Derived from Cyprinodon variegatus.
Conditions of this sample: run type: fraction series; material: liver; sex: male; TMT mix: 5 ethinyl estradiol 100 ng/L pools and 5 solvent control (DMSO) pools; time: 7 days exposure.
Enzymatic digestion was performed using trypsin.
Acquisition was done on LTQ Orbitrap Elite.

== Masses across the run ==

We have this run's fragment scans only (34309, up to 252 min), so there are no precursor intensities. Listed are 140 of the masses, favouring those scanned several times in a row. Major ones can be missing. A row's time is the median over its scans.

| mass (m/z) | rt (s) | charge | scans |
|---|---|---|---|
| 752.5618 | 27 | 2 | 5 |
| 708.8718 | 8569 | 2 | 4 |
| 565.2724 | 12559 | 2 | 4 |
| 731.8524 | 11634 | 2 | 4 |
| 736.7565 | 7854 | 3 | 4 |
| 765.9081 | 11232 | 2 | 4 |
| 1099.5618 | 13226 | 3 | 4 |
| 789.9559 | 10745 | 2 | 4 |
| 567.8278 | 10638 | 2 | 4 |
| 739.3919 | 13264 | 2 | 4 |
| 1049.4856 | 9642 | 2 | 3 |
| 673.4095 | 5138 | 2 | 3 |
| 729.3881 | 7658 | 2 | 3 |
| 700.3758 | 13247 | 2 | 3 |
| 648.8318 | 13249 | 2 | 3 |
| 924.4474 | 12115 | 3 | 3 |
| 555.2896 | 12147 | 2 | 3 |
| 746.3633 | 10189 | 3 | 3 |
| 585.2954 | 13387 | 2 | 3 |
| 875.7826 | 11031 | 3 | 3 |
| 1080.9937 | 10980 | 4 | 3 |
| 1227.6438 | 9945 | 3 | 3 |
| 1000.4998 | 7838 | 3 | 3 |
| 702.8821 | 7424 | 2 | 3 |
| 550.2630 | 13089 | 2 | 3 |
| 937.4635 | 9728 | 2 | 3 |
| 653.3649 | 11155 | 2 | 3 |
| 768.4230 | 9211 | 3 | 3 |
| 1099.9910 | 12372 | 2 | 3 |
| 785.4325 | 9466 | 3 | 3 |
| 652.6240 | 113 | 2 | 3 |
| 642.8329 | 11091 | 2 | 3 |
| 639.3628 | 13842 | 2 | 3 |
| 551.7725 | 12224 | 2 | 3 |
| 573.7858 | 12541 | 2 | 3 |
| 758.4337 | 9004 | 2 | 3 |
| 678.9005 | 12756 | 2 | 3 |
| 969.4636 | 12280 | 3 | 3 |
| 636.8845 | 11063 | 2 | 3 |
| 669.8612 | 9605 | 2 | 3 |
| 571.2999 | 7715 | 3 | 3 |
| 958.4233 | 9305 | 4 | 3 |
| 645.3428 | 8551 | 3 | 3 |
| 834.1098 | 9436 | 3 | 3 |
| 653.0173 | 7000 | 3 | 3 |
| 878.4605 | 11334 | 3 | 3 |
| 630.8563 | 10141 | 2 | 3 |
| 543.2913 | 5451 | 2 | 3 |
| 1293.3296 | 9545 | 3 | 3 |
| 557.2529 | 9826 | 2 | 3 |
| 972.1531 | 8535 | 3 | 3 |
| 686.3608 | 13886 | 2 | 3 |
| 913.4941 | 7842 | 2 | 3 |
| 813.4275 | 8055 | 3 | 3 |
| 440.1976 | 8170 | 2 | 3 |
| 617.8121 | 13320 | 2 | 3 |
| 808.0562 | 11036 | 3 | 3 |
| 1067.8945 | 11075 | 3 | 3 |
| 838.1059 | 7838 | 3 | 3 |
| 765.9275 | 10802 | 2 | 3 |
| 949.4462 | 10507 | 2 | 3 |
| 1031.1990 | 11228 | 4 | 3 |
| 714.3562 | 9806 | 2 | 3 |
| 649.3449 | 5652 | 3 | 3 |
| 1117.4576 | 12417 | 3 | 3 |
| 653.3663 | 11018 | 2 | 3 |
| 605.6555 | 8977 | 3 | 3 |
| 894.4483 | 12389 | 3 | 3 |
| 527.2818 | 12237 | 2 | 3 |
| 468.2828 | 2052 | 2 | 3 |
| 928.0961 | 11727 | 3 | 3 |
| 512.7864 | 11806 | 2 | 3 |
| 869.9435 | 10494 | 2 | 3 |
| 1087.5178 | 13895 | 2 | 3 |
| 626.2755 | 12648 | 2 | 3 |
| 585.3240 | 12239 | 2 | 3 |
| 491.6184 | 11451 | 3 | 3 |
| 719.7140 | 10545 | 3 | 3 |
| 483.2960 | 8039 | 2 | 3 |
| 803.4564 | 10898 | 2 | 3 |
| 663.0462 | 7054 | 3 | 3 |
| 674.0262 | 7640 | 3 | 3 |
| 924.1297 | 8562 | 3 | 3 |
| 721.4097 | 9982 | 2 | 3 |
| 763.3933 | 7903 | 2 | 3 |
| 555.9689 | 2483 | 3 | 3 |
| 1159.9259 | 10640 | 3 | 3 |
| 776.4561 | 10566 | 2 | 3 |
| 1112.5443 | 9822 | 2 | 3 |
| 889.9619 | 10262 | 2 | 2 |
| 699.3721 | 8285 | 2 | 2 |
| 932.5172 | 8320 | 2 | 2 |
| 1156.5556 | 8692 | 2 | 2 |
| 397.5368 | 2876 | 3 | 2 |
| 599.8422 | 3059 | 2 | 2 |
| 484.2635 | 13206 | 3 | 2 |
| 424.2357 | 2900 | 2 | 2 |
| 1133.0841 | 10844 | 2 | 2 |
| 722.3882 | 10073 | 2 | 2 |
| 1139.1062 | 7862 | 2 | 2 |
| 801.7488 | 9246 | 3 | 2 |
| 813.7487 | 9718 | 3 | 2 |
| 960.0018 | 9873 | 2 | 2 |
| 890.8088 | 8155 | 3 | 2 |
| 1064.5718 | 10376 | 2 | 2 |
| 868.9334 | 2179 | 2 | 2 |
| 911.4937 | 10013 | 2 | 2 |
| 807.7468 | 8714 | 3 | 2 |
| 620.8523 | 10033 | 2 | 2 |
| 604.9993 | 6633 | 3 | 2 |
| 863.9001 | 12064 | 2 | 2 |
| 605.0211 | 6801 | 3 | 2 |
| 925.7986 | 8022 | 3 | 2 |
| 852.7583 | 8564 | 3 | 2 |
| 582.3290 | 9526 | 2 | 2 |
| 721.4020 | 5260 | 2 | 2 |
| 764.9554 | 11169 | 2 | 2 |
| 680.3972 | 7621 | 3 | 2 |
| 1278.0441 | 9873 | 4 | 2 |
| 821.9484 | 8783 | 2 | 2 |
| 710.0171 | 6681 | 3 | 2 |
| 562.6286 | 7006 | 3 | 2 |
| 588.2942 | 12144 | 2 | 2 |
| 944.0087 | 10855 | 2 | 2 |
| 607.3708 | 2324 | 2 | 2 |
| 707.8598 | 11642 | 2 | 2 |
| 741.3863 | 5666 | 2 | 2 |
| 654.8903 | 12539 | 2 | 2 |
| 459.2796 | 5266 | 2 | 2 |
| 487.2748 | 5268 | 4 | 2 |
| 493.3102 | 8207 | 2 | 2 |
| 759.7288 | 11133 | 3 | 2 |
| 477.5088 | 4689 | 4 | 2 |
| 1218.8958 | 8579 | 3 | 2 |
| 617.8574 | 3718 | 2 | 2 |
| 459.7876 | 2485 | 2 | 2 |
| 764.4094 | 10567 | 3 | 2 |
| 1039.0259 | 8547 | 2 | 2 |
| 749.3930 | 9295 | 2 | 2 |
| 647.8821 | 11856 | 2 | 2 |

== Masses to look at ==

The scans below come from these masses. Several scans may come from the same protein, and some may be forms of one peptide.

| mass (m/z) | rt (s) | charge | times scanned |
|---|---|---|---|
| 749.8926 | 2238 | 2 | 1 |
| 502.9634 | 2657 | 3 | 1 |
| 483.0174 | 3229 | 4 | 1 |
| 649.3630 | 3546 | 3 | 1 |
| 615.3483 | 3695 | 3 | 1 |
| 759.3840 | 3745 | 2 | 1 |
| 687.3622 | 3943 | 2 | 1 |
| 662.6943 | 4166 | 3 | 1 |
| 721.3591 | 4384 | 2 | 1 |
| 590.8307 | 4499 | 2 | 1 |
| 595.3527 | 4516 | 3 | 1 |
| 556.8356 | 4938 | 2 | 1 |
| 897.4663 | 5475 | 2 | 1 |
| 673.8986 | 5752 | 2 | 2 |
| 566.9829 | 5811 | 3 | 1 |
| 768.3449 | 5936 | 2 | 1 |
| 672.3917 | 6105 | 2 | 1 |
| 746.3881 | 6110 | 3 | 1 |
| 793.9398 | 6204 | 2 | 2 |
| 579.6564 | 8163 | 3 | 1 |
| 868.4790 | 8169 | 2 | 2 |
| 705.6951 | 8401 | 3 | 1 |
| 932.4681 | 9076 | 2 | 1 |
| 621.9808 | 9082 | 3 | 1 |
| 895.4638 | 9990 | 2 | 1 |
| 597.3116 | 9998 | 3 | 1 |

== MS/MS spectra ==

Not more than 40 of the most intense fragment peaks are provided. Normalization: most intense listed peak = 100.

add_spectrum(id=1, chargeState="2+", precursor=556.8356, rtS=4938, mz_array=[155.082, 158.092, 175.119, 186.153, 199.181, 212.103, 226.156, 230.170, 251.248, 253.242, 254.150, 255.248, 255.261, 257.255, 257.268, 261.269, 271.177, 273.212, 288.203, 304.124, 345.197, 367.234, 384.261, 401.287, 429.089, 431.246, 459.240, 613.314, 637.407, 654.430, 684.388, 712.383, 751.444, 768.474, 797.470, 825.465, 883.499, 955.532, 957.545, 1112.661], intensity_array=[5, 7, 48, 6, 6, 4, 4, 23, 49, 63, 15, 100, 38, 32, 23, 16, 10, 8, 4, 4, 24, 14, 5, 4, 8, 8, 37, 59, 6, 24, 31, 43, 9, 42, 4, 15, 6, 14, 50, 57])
Top candidate: [TMT6plex]-DNPGVLIR
Match probability: 99%
Fragment assignments: {"y1-NH3": 158.092, "y1": 175.119, "intact tag": 230.170, "int(PGV)": 254.150, "y2-NH3": 271.177, "y2": 288.203, "b1": 345.197, "int(PGVL)": 367.234, "y3-NH3": 384.261, "y3": 401.287, "a2": 431.246, "b2": 459.240, "b4": 613.314, "y6-NH3": 637.407, "y6": 654.430, "a5": 684.388, "b5": 712.383, "y7-NH3": 751.444, "y7": 768.474, "a6": 797.470, "b6": 825.465, "parent": 1112.661}

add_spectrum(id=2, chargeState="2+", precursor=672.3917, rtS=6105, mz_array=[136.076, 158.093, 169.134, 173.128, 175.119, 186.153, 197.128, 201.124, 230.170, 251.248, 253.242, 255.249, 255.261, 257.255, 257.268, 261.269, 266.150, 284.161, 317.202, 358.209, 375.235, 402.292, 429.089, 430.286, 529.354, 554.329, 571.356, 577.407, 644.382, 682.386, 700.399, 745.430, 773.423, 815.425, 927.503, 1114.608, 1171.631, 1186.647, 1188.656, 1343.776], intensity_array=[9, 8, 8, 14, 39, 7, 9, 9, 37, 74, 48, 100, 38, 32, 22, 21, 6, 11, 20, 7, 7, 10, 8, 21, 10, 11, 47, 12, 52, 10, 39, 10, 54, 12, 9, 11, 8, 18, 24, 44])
Top candidate: [TMT6plex]-SLVDEPVSIR
Match probability: 99%
Fragment assignments: {"y1-NH3": 158.093, "y1": 175.119, "intact tag": 230.170, "int(PVS-H2O)": 266.150, "int(PVS)": 284.161, "b1": 317.202, "y3-NH3": 358.209, "y3": 375.235, "a2": 402.292, "b2": 430.286, "b3": 529.354, "y5-NH3": 554.329, "y5": 571.356, "b4": 644.382, "y6-H2O": 682.386, "y6": 700.399, "a5": 745.430, "b5": 773.423, "y7": 815.425, "parent": 1343.776}

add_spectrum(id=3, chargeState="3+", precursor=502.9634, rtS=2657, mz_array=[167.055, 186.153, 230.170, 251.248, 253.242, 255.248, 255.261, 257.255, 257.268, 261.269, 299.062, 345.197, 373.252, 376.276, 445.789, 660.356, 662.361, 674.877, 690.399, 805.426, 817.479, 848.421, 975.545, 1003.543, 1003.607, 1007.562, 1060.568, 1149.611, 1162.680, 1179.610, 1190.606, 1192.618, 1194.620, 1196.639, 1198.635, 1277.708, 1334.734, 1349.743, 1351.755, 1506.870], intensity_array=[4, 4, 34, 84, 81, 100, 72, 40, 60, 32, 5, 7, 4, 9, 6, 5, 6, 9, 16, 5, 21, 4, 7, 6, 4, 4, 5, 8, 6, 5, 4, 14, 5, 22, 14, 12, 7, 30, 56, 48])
Top candidate: [TMT6plex]-DK[TMT6plex]DGEGAK[TMT6plex]
Match probability: 90%
Fragment assignments: {"intact tag": 230.170, "b1": 345.197, "y1": 376.276, "y5": 690.399, "y6": 805.426, "b3": 817.479, "a5": 975.545, "b5": 1003.543, "b6": 1060.568, "y7": 1162.680, "parent": 1506.870}

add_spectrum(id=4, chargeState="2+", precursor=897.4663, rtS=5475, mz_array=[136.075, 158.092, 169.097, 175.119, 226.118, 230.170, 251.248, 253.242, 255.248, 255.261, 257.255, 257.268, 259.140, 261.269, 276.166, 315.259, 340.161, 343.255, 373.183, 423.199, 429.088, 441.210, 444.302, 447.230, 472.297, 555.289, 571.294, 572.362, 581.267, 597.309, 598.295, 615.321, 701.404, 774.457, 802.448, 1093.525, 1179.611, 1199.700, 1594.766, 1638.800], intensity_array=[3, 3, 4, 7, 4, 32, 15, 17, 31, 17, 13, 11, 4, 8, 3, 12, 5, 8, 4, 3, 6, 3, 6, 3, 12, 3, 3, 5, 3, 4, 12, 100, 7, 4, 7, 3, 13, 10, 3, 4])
Top candidate: [TMT6plex]-LEQTTYVDPAGNTR
Match probability: 99%
Fragment assignments: {"imm. Y": 136.075, "y1-NH3": 158.092, "int(PA)": 169.097, "y1": 175.119, "int(PAG)": 226.118, "intact tag": 230.170, "y2-NH3": 259.140, "y2": 276.166, "a1": 315.259, "int(PAGN)": 340.161, "b1": 343.255, "y3-NH3": 373.183, "int(PAGNT)": 441.210, "a2": 444.302, "y4": 447.230, "b2": 472.297, "a3": 572.362, "y6-H2O": 597.309, "y6-NH3": 598.295, "y6": 615.321, "b4": 701.404, "a5": 774.457, "b5": 802.448, "y10": 1093.525, "b8": 1179.611}

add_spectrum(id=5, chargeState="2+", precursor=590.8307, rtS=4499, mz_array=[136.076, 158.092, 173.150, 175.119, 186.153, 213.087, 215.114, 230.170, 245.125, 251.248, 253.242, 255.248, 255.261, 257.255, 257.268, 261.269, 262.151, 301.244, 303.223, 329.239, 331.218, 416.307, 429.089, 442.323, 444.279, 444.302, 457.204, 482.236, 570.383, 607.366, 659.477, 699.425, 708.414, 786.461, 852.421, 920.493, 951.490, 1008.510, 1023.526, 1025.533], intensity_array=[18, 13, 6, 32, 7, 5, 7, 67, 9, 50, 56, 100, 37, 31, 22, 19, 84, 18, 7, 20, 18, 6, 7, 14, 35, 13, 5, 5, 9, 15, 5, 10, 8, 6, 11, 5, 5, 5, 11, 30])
Top candidate: [TMT6plex]-VLQESYGR
Match probability: 99%
Fragment assignments: {"imm. Y": 136.076, "y1-NH3": 158.092, "y1": 175.119, "y2-NH3": 215.114, "intact tag": 230.170, "a1": 301.244, "b1": 329.239, "b2": 442.323, "y4": 482.236, "b3": 570.383, "b4": 699.425, "b5": 786.461, "y7": 852.421}

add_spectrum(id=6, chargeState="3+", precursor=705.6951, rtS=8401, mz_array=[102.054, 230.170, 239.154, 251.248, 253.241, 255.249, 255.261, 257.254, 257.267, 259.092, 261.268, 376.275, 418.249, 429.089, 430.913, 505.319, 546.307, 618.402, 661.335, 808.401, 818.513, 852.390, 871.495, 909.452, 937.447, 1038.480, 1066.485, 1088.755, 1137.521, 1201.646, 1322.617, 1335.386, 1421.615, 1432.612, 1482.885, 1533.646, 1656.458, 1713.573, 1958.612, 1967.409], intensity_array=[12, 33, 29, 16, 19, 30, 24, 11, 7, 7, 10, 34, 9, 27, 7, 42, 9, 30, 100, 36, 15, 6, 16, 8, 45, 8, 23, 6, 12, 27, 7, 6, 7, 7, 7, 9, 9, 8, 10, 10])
Top candidate: [TMT6plex]-STQDFEEAC[Carbamidomethyl]SLLEK[TMT6plex]
Match probability: 99%
Fragment assignments: {"imm. E": 102.054, "intact tag": 230.170, "int(EE)": 259.092, "y1": 376.275, "b2": 418.249, "y2": 505.319, "b3": 546.307, "y3": 618.402, "b4": 661.335, "b5": 808.401, "y5": 818.513, "a6": 909.452, "b6": 937.447, "b7": 1066.485, "b8": 1137.521}

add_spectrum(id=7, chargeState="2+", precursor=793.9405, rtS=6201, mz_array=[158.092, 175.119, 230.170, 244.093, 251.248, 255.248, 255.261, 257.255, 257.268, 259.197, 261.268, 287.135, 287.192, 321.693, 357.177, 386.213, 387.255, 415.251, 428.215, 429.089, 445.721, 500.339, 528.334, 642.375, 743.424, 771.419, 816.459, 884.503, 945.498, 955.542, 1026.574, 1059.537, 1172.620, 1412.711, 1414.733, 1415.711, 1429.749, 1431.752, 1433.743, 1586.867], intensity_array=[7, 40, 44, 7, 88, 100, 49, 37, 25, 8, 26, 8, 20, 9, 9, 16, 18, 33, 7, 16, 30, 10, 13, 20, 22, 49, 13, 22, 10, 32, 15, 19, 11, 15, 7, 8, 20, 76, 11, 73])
Top candidate: [TMT6plex]-GQLNELAAVSAER
Match probability: 99%
Fragment assignments: {"y1-NH3": 158.092, "y1": 175.119, "intact tag": 230.170, "a1": 259.197, "y2-NH3": 287.135, "b1": 287.192, "int(LNE)": 357.177, "a2": 387.255, "b2": 415.251, "int(NELA)": 428.215, "a3": 500.339, "b3": 528.334, "b4": 642.375, "a5": 743.424, "b5": 771.419, "y8": 816.459, "b6": 884.503, "y9": 945.498, "b7": 955.542, "b8": 1026.574, "y10": 1059.537, "y11": 1172.620, "parent": 1586.867}

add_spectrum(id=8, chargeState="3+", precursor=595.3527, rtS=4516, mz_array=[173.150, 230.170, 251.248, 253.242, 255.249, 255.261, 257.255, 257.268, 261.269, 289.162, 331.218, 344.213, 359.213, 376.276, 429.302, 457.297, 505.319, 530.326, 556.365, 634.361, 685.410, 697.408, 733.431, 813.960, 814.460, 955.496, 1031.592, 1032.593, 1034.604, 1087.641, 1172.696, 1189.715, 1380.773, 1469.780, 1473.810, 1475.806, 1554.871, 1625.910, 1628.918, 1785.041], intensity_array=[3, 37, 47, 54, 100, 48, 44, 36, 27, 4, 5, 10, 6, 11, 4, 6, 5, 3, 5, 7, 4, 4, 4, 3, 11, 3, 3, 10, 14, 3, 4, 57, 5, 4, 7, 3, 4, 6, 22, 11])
Top candidate: [TMT6plex]-ELK[TMT6plex]EETGYK[TMT6plex]
Match probability: 90%
Fragment assignments: {"intact tag": 230.170, "a1": 331.218, "b1": 359.213, "y1": 376.276, "y4": 697.408, "y6": 955.496, "b5": 1087.641}

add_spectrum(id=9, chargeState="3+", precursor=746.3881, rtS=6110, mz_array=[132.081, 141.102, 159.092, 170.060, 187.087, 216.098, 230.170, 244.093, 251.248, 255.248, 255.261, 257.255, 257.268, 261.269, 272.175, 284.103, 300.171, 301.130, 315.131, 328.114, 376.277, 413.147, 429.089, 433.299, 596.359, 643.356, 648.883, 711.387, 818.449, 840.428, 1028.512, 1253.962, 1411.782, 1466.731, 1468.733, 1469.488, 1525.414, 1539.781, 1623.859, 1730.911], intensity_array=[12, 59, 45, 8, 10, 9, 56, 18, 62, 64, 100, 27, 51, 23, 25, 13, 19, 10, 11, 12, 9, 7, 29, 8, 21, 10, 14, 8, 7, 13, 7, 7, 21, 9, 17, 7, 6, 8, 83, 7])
Top candidate: LWNEAPDDVK[TMT6plex]EDYGK[TMT6plex]
Match probability: 98%
Fragment assignments: {"imm. W": 159.092, "intact tag": 230.170, "a2": 272.175, "b2": 300.171, "int(NEA)": 315.131, "int(PDD)": 328.114, "y1": 376.277, "y2": 433.299, "y3": 596.359, "y7^2": 648.883, "y4": 711.387, "y5": 840.428, "y8": 1411.782, "y10": 1623.859}

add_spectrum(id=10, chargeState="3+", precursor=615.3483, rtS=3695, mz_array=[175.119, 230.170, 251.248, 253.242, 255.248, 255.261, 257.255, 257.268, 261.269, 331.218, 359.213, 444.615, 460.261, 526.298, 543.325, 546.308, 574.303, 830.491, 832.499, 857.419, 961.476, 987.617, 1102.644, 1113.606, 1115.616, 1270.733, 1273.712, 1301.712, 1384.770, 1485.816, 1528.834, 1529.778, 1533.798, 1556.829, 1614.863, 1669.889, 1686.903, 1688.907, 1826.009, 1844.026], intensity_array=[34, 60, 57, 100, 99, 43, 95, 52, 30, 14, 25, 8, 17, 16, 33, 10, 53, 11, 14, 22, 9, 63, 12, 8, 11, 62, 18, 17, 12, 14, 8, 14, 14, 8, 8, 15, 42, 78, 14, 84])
Top candidate: [TMT6plex]-ETNPADSK[TMT6plex]PGTIR
Match probability: 99%
Fragment assignments: {"y1": 175.119, "intact tag": 230.170, "a1": 331.218, "b1": 359.213, "b2": 460.261, "y5-NH3": 526.298, "y5": 543.325, "a3": 546.308, "b3": 574.303, "b6": 857.419, "y7": 987.617, "y8": 1102.644, "y10": 1270.733, "a8": 1273.712, "b8": 1301.712, "y11": 1384.770, "y12": 1485.816, "a11": 1528.834, "b11": 1556.829, "parent": 1844.026}

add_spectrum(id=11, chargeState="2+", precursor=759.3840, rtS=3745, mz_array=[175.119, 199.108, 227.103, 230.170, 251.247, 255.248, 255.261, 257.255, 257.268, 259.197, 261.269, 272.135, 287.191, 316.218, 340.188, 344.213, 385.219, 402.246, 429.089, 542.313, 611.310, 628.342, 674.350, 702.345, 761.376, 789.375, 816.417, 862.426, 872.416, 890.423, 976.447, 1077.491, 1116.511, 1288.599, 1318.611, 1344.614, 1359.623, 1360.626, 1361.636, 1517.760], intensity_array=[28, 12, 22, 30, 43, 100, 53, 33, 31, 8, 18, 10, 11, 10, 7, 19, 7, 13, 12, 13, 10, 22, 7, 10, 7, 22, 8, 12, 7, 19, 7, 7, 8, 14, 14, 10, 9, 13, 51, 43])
Top candidate: [TMT6plex]-GGPTC[Carbamidomethyl]STPELNR
Match probability: 99%
Fragment assignments: {"y1": 175.119, "intact tag": 230.170, "a1": 259.197, "y2-NH3": 272.135, "b1": 287.191, "a2": 316.218, "int(PEL)": 340.188, "b2": 344.213, "y3-NH3": 385.219, "y3": 402.246, "b4": 542.313, "y5-NH3": 611.310, "y5": 628.342, "a5": 674.350, "b5": 702.345, "a6": 761.376, "b6": 789.375, "y7": 816.417, "a7": 862.426, "b7-H2O": 872.416, "b7": 890.423, "y8": 976.447, "y9": 1077.491, "b9": 1116.511, "parent": 1517.760}

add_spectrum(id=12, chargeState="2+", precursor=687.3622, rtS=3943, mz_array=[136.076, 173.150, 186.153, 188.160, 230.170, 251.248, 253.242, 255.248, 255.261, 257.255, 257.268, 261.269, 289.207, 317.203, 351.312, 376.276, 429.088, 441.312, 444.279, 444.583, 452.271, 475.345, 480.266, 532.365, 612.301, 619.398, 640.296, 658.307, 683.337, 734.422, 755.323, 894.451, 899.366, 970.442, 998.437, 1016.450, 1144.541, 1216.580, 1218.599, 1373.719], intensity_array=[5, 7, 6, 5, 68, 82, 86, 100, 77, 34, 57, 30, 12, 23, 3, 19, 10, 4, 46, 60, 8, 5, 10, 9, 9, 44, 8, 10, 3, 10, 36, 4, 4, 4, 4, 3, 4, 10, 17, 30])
Top candidate: [TMT6plex]-SYC[Carbamidomethyl]N[Deamidated]SGVK[TMT6plex]
Match probability: 99%
Fragment assignments: {"imm. Y": 136.076, "intact tag": 230.170, "a1": 289.207, "b1": 317.203, "y1": 376.276, "a2": 452.271, "y2": 475.345, "b2": 480.266, "y3": 532.365, "a3": 612.301, "y4": 619.398, "b3": 640.296, "y5": 734.422, "b4": 755.323, "y6": 894.451, "b7": 998.437, "parent": 1373.719}

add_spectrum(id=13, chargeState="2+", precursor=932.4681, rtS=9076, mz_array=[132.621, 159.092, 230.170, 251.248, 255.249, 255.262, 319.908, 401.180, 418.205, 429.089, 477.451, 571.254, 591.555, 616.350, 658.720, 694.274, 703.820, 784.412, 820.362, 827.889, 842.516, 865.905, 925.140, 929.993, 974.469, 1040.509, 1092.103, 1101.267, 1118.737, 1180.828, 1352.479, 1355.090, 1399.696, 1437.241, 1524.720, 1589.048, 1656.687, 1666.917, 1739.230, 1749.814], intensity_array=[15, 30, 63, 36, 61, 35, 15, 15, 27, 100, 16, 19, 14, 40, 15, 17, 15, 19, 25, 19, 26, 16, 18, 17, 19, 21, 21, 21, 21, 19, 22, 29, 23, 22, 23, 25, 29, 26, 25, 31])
Top candidate: [TMT6plex]-LTGDILSDWSEGEGR
Match probability: 90%
Fragment assignments: {"imm. W": 159.092, "intact tag": 230.170, "y4-NH3": 401.180, "y4": 418.205, "b4": 616.350, "y7": 820.362, "b6": 842.516}

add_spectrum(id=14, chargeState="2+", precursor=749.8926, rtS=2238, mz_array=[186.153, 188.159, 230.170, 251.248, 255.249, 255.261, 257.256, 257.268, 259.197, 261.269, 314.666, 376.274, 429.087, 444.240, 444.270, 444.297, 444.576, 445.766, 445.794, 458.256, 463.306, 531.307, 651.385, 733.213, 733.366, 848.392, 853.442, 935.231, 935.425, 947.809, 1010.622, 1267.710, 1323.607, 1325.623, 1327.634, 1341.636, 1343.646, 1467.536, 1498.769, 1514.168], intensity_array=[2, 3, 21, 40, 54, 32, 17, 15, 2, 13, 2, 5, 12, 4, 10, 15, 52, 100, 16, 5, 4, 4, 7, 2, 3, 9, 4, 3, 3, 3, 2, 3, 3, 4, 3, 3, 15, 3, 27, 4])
Top candidate: [TMT6plex]-GGNTSSDSTSK[TMT6plex]
Match probability: 90%
Fragment assignments: {"intact tag": 230.170, "a1": 259.197, "y1": 376.274, "b3": 458.256, "y2": 463.306, "y4": 651.385, "b6": 733.366, "b7": 848.392, "y6": 853.442, "b8": 935.425, "parent": 1498.769}

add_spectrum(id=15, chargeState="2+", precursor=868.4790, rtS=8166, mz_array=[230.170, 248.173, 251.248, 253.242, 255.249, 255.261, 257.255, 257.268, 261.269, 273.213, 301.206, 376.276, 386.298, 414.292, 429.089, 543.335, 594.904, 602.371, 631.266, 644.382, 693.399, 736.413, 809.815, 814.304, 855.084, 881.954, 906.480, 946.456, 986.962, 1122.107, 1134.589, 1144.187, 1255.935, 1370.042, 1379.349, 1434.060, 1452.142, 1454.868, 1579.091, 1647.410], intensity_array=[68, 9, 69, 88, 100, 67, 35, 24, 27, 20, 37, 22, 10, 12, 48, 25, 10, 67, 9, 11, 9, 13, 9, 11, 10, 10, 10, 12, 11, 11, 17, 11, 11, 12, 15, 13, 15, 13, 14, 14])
Top candidate: [TMT6plex]-ALETFDLDPEK[TMT6plex]
Match probability: 99%
Fragment assignments: {"intact tag": 230.170, "a1": 273.213, "b1": 301.206, "y1": 376.276, "a2": 386.298, "b2": 414.292, "b3": 543.335, "y3": 602.371, "b4": 644.382, "b6": 906.480, "b8": 1134.589}

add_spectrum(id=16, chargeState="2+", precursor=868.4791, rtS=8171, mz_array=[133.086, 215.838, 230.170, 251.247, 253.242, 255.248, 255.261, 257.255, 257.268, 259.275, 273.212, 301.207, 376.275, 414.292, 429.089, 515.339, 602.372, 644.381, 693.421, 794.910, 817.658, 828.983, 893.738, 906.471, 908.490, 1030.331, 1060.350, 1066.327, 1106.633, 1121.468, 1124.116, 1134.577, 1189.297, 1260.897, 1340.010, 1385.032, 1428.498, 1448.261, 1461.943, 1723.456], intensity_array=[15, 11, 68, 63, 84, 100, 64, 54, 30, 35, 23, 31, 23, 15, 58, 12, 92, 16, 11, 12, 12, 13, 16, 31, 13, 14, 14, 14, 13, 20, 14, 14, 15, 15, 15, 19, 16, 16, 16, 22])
The same precursor as scan 15 and at about the same time. The peaks in common include scan 15's b1, b2, b4, b6, b8, y1 and y3.
Top candidate: [TMT6plex]-ALETFDLDPEK[TMT6plex]
Match probability: 95%
Fragment assignments: {"intact tag": 230.170, "a1": 273.212, "b1": 301.207, "y1": 376.275, "b2": 414.292, "a3": 515.339, "y3": 602.372, "b4": 644.381, "b6": 906.471, "b8": 1134.577}

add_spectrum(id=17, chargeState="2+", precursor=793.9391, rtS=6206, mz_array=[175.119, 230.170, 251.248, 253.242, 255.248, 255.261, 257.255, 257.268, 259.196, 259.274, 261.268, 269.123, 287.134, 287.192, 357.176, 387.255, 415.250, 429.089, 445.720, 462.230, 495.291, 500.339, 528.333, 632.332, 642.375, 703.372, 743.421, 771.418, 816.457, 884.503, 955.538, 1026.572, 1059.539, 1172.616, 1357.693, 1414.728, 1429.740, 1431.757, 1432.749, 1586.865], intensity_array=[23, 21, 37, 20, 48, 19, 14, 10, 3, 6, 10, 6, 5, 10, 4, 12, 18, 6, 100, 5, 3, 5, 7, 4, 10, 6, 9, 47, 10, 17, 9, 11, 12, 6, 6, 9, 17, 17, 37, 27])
Same precursor as scan 7 and at about the same time. Shared peaks include that scan's b5, b6, b7, b8, y1, y8, y10 and y11.
Top candidate: [TMT6plex]-GQLNELAAVSAER
Match probability: 99%
Fragment assignments: {"y1": 175.119, "intact tag": 230.170, "a1": 259.196, "y2-NH3": 287.134, "b1": 287.192, "int(LNE)": 357.176, "a2": 387.255, "b2": 415.250, "y4": 462.230, "a3": 500.339, "b3": 528.333, "y6": 632.332, "b4": 642.375, "y7": 703.372, "a5": 743.421, "b5": 771.418, "y8": 816.457, "b6": 884.503, "b7": 955.538, "b8": 1026.572, "y10": 1059.539, "y11": 1172.616, "parent": 1586.865}

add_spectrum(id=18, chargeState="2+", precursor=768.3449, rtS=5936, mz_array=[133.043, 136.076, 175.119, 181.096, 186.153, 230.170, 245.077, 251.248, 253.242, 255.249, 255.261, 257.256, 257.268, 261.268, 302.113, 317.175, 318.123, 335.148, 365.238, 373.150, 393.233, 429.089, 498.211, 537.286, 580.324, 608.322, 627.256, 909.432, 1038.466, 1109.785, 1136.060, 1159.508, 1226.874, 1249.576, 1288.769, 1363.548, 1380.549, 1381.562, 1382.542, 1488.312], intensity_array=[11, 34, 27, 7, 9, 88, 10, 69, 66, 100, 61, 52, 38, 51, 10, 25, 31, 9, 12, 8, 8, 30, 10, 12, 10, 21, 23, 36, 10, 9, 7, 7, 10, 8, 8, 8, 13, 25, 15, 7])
Top candidate: [TMT6plex]-YGSAWDEYC[Carbamidomethyl]R
Match probability: 99%
Fragment assignments: {"imm. C(cam)": 133.043, "imm. Y": 136.076, "y1": 175.119, "intact tag": 230.170, "y2-NH3": 318.123, "y2": 335.148, "a1": 365.238, "int(AWD)": 373.150, "b1": 393.233, "y3": 498.211, "b3": 537.286, "a4": 580.324, "b4": 608.322, "y4": 627.256, "b6": 909.432, "b7": 1038.466}

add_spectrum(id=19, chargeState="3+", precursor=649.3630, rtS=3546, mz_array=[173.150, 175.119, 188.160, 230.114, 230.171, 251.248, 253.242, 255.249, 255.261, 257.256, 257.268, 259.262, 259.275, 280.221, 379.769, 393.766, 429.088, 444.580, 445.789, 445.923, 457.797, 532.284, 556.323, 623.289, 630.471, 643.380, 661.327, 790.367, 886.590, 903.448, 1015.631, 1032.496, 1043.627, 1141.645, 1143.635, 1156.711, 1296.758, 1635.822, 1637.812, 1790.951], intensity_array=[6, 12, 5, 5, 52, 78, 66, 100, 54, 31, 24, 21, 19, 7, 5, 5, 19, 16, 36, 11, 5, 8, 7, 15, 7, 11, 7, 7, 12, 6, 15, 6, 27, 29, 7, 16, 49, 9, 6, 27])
Top candidate: [TMT6plex]-K[TMT6plex]AQQELEEQTQR
Match probability: 90%
Fragment assignments: {"y1": 175.119, "intact tag": 230.171, "b3^2": 393.766, "b4^2": 457.797, "y4": 532.284, "a2": 630.471, "b7^2": 643.380, "y5": 661.327, "y6": 790.367, "y7": 903.448, "a5": 1015.631, "y8": 1032.496, "b5": 1043.627, "b6": 1156.711}

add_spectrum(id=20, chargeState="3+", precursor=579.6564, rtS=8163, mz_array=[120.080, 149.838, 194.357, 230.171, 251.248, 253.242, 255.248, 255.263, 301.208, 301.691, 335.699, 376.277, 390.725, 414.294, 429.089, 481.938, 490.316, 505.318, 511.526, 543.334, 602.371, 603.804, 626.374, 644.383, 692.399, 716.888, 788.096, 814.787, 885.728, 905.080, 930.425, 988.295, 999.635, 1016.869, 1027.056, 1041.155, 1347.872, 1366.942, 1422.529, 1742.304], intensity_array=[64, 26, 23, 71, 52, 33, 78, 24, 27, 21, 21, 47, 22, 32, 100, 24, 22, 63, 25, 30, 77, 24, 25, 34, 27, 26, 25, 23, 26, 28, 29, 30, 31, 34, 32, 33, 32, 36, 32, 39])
Top candidate: [TMT6plex]-ALETFDLDPEK[TMT6plex] as its M+1 isotope
Match probability: 99%
Fragment assignments: {"imm. F": 120.080, "intact tag": 230.171, "b1": 301.208, "y3^2": 301.691, "y1": 376.277, "b2": 414.294, "y2": 505.318, "b3": 543.334, "y3": 602.371, "b4-H2O": 626.374, "b4": 644.383}

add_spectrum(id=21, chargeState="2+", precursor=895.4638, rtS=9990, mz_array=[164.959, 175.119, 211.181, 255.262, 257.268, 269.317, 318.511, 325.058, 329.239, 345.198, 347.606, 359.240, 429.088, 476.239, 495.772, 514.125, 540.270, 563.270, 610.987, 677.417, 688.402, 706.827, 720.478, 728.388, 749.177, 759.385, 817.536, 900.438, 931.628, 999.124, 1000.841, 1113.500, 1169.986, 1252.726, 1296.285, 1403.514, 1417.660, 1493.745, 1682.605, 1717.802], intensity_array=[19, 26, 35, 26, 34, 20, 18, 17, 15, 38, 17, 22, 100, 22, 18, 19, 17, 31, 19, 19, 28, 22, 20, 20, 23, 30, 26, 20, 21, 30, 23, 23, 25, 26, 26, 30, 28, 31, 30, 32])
Top candidate: [TMT6plex]-DMSPVLDDITDAIR
Match probability: 99%
Fragment assignments: {"y1": 175.119, "b1": 345.198, "y3": 359.240, "b2": 476.239, "int(PVLDD)": 540.270, "b3": 563.270, "y6": 688.402, "b5": 759.385, "y8-H2O": 900.438}

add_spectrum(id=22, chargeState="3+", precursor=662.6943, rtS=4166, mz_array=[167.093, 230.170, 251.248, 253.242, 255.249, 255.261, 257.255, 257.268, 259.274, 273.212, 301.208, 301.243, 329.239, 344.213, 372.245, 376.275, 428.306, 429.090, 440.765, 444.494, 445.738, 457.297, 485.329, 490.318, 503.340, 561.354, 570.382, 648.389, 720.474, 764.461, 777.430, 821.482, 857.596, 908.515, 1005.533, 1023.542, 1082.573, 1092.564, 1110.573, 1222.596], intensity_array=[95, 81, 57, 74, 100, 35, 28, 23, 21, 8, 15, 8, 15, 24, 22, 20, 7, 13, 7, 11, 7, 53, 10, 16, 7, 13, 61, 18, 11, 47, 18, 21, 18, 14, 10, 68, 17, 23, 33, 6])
Top candidate: [TMT6plex]-NIIH[Carbamidomethyl]GSDSVESANK[TMT6plex]
Match probability: 75%
Fragment assignments: {"intact tag": 230.170, "b1": 344.213, "y1": 376.275, "b2": 457.297, "y2": 490.318, "y3": 561.354, "b3": 570.382, "y4": 648.389, "b4": 764.461, "y5": 777.430, "b5": 821.482, "b6": 908.515, "b7-H2O": 1005.533, "b7": 1023.542, "a8": 1082.573, "b8-H2O": 1092.564, "b8": 1110.573}

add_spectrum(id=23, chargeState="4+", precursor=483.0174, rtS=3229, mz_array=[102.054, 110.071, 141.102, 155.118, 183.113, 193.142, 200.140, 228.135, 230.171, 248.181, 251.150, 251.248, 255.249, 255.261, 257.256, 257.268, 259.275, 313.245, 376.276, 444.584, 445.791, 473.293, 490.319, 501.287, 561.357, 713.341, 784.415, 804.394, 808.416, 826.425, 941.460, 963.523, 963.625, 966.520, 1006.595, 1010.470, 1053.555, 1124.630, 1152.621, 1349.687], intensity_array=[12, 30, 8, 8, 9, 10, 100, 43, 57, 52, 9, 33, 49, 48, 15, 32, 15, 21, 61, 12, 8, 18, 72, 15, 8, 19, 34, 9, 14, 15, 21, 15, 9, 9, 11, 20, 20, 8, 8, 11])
Top candidate: [TMT6plex]-NIIHGSDSVESANK[TMT6plex]
Match probability: 90%
Fragment assignments: {"imm. E": 102.054, "imm. H": 110.071, "intact tag": 230.171, "y1": 376.276, "y2-NH3": 473.293, "y2": 490.319, "y3": 561.357, "y13-H2O^2": 784.415, "y7": 963.523, "b7": 966.520, "b8": 1053.555, "a9": 1124.630, "b9": 1152.621}

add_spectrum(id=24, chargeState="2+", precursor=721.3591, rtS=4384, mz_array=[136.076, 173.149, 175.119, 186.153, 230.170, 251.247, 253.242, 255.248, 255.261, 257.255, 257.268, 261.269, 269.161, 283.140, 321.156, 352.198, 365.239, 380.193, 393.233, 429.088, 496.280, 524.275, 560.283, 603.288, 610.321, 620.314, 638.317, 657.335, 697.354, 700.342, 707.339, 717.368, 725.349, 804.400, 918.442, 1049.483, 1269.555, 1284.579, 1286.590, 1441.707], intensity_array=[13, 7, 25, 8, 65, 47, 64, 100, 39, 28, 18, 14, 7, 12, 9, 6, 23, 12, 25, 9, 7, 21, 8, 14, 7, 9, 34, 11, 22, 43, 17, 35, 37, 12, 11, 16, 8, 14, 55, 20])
Top candidate: [TMT6plex]-YMNSPPGQYR
Match probability: 99%
Fragment assignments: {"imm. Y": 136.076, "y1": 175.119, "intact tag": 230.170, "int(PGQ)": 283.140, "y2-NH3": 321.156, "a1": 365.239, "int(PPGQ)": 380.193, "b1": 393.233, "a2": 496.280, "b2": 524.275, "y5-NH3": 603.288, "a3": 610.321, "y5": 620.314, "b3": 638.317, "a4": 697.354, "y6-NH3": 700.342, "b4-H2O": 707.339, "y6": 717.368, "b4": 725.349, "y7": 804.400, "y8": 918.442, "y9": 1049.483, "parent": 1441.707}

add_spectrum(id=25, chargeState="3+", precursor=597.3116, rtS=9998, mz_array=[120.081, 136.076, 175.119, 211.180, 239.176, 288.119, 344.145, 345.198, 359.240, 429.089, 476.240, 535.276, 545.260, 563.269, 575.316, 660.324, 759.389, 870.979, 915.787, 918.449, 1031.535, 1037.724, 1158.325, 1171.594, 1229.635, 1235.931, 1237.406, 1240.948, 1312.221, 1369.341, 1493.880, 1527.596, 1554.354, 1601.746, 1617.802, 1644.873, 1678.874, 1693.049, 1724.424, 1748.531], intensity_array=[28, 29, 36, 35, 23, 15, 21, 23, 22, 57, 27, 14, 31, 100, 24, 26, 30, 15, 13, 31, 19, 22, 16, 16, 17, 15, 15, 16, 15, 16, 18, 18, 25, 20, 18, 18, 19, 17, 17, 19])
Same neutral mass as scan 21, in a different charge state and at about the same time. Recurring here: scan 21's b1, b2, b3, b5, y1 and y3.
Top candidate: [TMT6plex]-DMSPVLDDITDAIR
Match probability: 99%
Fragment assignments: {"y1": 175.119, "int(TDA)": 288.119, "int(LDD)": 344.145, "b1": 345.198, "y3": 359.240, "b2": 476.240, "a3": 535.276, "b3-H2O": 545.260, "b3": 563.269, "y5": 575.316, "b4": 660.324, "b5": 759.389, "y8": 918.449, "y9": 1031.535}

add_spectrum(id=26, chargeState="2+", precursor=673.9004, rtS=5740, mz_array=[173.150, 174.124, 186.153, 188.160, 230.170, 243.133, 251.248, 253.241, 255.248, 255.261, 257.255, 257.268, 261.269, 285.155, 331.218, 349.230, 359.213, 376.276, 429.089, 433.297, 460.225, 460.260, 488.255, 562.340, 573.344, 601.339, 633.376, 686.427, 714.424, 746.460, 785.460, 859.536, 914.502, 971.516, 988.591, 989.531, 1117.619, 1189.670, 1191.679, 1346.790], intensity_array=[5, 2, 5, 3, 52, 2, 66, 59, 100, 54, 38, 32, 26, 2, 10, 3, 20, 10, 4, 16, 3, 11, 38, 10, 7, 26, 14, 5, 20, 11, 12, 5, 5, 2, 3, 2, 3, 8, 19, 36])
Top candidate: [TMT6plex]-EELLAEGK[TMT6plex]
Match probability: 99%
Fragment assignments: {"intact tag": 230.170, "a1": 331.218, "b1": 359.213, "y1": 376.276, "y2": 433.297, "a2": 460.260, "b2": 488.255, "y3": 562.340, "a3": 573.344, "b3": 601.339, "y4": 633.376, "a4": 686.427, "b4": 714.424, "y5": 746.460, "b5": 785.460, "y6": 859.536, "b6": 914.502, "b7": 971.516, "y7": 988.591, "parent": 1346.790}

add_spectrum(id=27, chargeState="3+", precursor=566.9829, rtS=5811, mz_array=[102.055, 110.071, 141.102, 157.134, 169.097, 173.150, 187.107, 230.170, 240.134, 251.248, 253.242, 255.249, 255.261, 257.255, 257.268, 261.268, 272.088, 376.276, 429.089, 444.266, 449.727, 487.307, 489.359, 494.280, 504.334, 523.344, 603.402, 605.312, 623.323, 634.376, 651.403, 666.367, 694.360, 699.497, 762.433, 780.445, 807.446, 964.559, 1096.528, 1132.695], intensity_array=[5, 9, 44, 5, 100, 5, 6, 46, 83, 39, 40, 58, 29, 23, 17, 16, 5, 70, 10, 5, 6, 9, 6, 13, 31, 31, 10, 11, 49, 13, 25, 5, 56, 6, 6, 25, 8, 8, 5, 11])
Top candidate: [TMT6plex]-TYEALSSDVQK[TMT6plex]
Match probability: 99%
Fragment assignments: {"imm. E": 102.055, "intact tag": 230.170, "y1": 376.276, "y2-NH3": 487.307, "b2": 494.280, "y2": 504.334, "y3": 603.402, "b3-H2O": 605.312, "b3": 623.323, "a4": 666.367, "b4": 694.360, "b5": 807.446, "b8": 1096.528}

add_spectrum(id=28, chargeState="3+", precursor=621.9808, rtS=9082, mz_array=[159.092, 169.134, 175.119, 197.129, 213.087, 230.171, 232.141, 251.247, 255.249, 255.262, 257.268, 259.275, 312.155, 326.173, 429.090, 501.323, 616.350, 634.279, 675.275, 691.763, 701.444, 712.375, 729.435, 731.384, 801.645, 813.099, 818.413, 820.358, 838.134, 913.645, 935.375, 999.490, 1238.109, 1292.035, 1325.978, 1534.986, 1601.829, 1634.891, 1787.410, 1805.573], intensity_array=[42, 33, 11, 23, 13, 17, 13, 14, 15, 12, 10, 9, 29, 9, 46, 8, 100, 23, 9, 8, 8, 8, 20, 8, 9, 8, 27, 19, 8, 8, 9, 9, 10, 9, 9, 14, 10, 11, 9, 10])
Top candidate: [TMT6plex]-LTGDILSDWSEGEGR
Match probability: 99%
Fragment assignments: {"imm. W": 159.092, "y1": 175.119, "intact tag": 230.171, "y2": 232.141, "b3": 501.323, "b4": 616.350, "y6": 634.279, "a5": 701.444, "b5": 729.435, "y7": 820.358}

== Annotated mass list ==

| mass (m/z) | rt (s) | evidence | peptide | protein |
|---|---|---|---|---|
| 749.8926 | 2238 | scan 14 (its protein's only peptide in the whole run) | [TMT6plex]-GGNTSSDSTSK[TMT6plex] | Zgc:172121 (A0A3Q2C8Q2) (rests on one peptide) |
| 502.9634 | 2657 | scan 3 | [TMT6plex]-DK[TMT6plex]DGEGAK[TMT6plex] | 3-hydroxybutyrate dehydrogenase, type 1 (A0A3Q2ECZ2) |
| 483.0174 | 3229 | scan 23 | [TMT6plex]-NIIHGSDSVESANK[TMT6plex] | Nucleoside diphosphate kinase (A0A3Q2DDV6) |
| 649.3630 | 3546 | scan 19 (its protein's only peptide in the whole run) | [TMT6plex]-K[TMT6plex]AQQELEEQTQR | Moesin a (A0A3Q2GGU9) (rests on one peptide) |
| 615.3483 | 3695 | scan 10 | [TMT6plex]-ETNPADSK[TMT6plex]PGTIR | Nucleoside diphosphate kinase (A0A3Q2DDV6) |
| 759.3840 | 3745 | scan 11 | [TMT6plex]-GGPTC[Carbamidomethyl]STPELNR | Dihydroxyacetone phosphate acyltransferase-like (A0A3Q2EI18) |
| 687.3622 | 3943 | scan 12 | [TMT6plex]-SYC[Carbamidomethyl]N[Deamidated]SGVK[TMT6plex] | 3-hydroxybutyrate dehydrogenase, type 1 (A0A3Q2ECZ2) |
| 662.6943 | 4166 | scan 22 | [TMT6plex]-NIIH[Carbamidomethyl]GSDSVESANK[TMT6plex] (uncertain) | Nucleoside diphosphate kinase (A0A3Q2DDV6), if the peptide is right |
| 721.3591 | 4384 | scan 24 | [TMT6plex]-YMNSPPGQYR | Dicarboxylate carrier UCP2 (A0A3Q2DR56) |
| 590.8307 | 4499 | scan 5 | [TMT6plex]-VLQESYGR | Dihydroxyacetone phosphate acyltransferase-like (A0A3Q2EI18) |
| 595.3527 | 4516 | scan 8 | [TMT6plex]-ELK[TMT6plex]EETGYK[TMT6plex] | ADP-sugar pyrophosphatase (A0A3Q2C9U0) |
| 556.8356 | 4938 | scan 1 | [TMT6plex]-DNPGVLIR | Dicarboxylate carrier UCP2 (A0A3Q2DR56) |
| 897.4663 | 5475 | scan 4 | [TMT6plex]-LEQTTYVDPAGNTR | ADP-sugar pyrophosphatase (A0A3Q2C9U0) |
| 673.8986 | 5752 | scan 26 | [TMT6plex]-EELLAEGK[TMT6plex] | ADP-sugar pyrophosphatase (A0A3Q2C9U0) |
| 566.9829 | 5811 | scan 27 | [TMT6plex]-TYEALSSDVQK[TMT6plex] | Dihydroxyacetone phosphate acyltransferase-like (A0A3Q2EI18) |
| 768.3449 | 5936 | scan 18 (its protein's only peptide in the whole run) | [TMT6plex]-YGSAWDEYC[Carbamidomethyl]R | Delta(14)-sterol reductase LBR (A0A3Q2C6E0) (rests on one peptide) |
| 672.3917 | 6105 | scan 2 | [TMT6plex]-SLVDEPVSIR | Uncharacterized protein (A0A3Q2CF87) |
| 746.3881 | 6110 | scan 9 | LWNEAPDDVK[TMT6plex]EDYGK[TMT6plex] | 3-hydroxybutyrate dehydrogenase, type 1 (A0A3Q2ECZ2) |
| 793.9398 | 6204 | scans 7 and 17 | [TMT6plex]-GQLNELAAVSAER | Uncharacterized protein (A0A3Q2CF87) |
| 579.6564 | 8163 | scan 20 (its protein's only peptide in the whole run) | [TMT6plex]-ALETFDLDPEK[TMT6plex] as its M+1 isotope | glycine hydroxymethyltransferase (A0A3Q2E0B6) (rests on one peptide) |
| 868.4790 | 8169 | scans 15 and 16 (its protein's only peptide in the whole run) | [TMT6plex]-ALETFDLDPEK[TMT6plex] | glycine hydroxymethyltransferase (A0A3Q2E0B6) (rests on one peptide) |
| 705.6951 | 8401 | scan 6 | [TMT6plex]-STQDFEEAC[Carbamidomethyl]SLLEK[TMT6plex] | Dihydroxyacetone phosphate acyltransferase-like (A0A3Q2EI18) |
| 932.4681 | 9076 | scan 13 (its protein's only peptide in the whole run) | [TMT6plex]-LTGDILSDWSEGEGR | Aspartate dehydrogenase domain-containing protein (A0A3Q2CI61) (rests on one peptide) |
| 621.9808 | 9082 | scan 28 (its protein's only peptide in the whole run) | [TMT6plex]-LTGDILSDWSEGEGR | Aspartate dehydrogenase domain-containing protein (A0A3Q2CI61) (rests on one peptide) |
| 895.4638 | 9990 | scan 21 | [TMT6plex]-DMSPVLDDITDAIR | 3-hydroxybutyrate dehydrogenase, type 1 (A0A3Q2ECZ2) |
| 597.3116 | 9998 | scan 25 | [TMT6plex]-DMSPVLDDITDAIR | 3-hydroxybutyrate dehydrogenase, type 1 (A0A3Q2ECZ2) |

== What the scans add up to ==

- Scans 1 and 24: 2 peptides of Dicarboxylate carrier UCP2 (A0A3Q2DR56). These scans cover residues 108-115 and 239-248 of its 305 residues.
- Scans 2, 7 and 17: 2 peptides of Uncharacterized protein (A0A3Q2CF87). These scans cover residues 27-36 and 134-146 of its 387 residues.
- Scans 3, 9, 12, 21 and 25: 4 peptides of 3-hydroxybutyrate dehydrogenase, type 1 (A0A3Q2ECZ2). These scans cover residues 109-116, 279-293 and 305-326 of its 361 residues.
- Scans 4, 8 and 26: 3 peptides of ADP-sugar pyrophosphatase (A0A3Q2C9U0). These scans cover residues 18-25, 29-42 and 111-119 of its 215 residues.
- Scans 5, 6, 11 and 27: 4 peptides of Dihydroxyacetone phosphate acyltransferase-like (A0A3Q2EI18). These scans cover residues 46-57, 300-307, 527-540 and 614-624 of its 678 residues.
- Scans 10 and 23: 2 peptides of Nucleoside diphosphate kinase (A0A3Q2DDV6). These scans cover residues 92-104 and 114-127 of its 150 residues. Scan 22 may belong here too.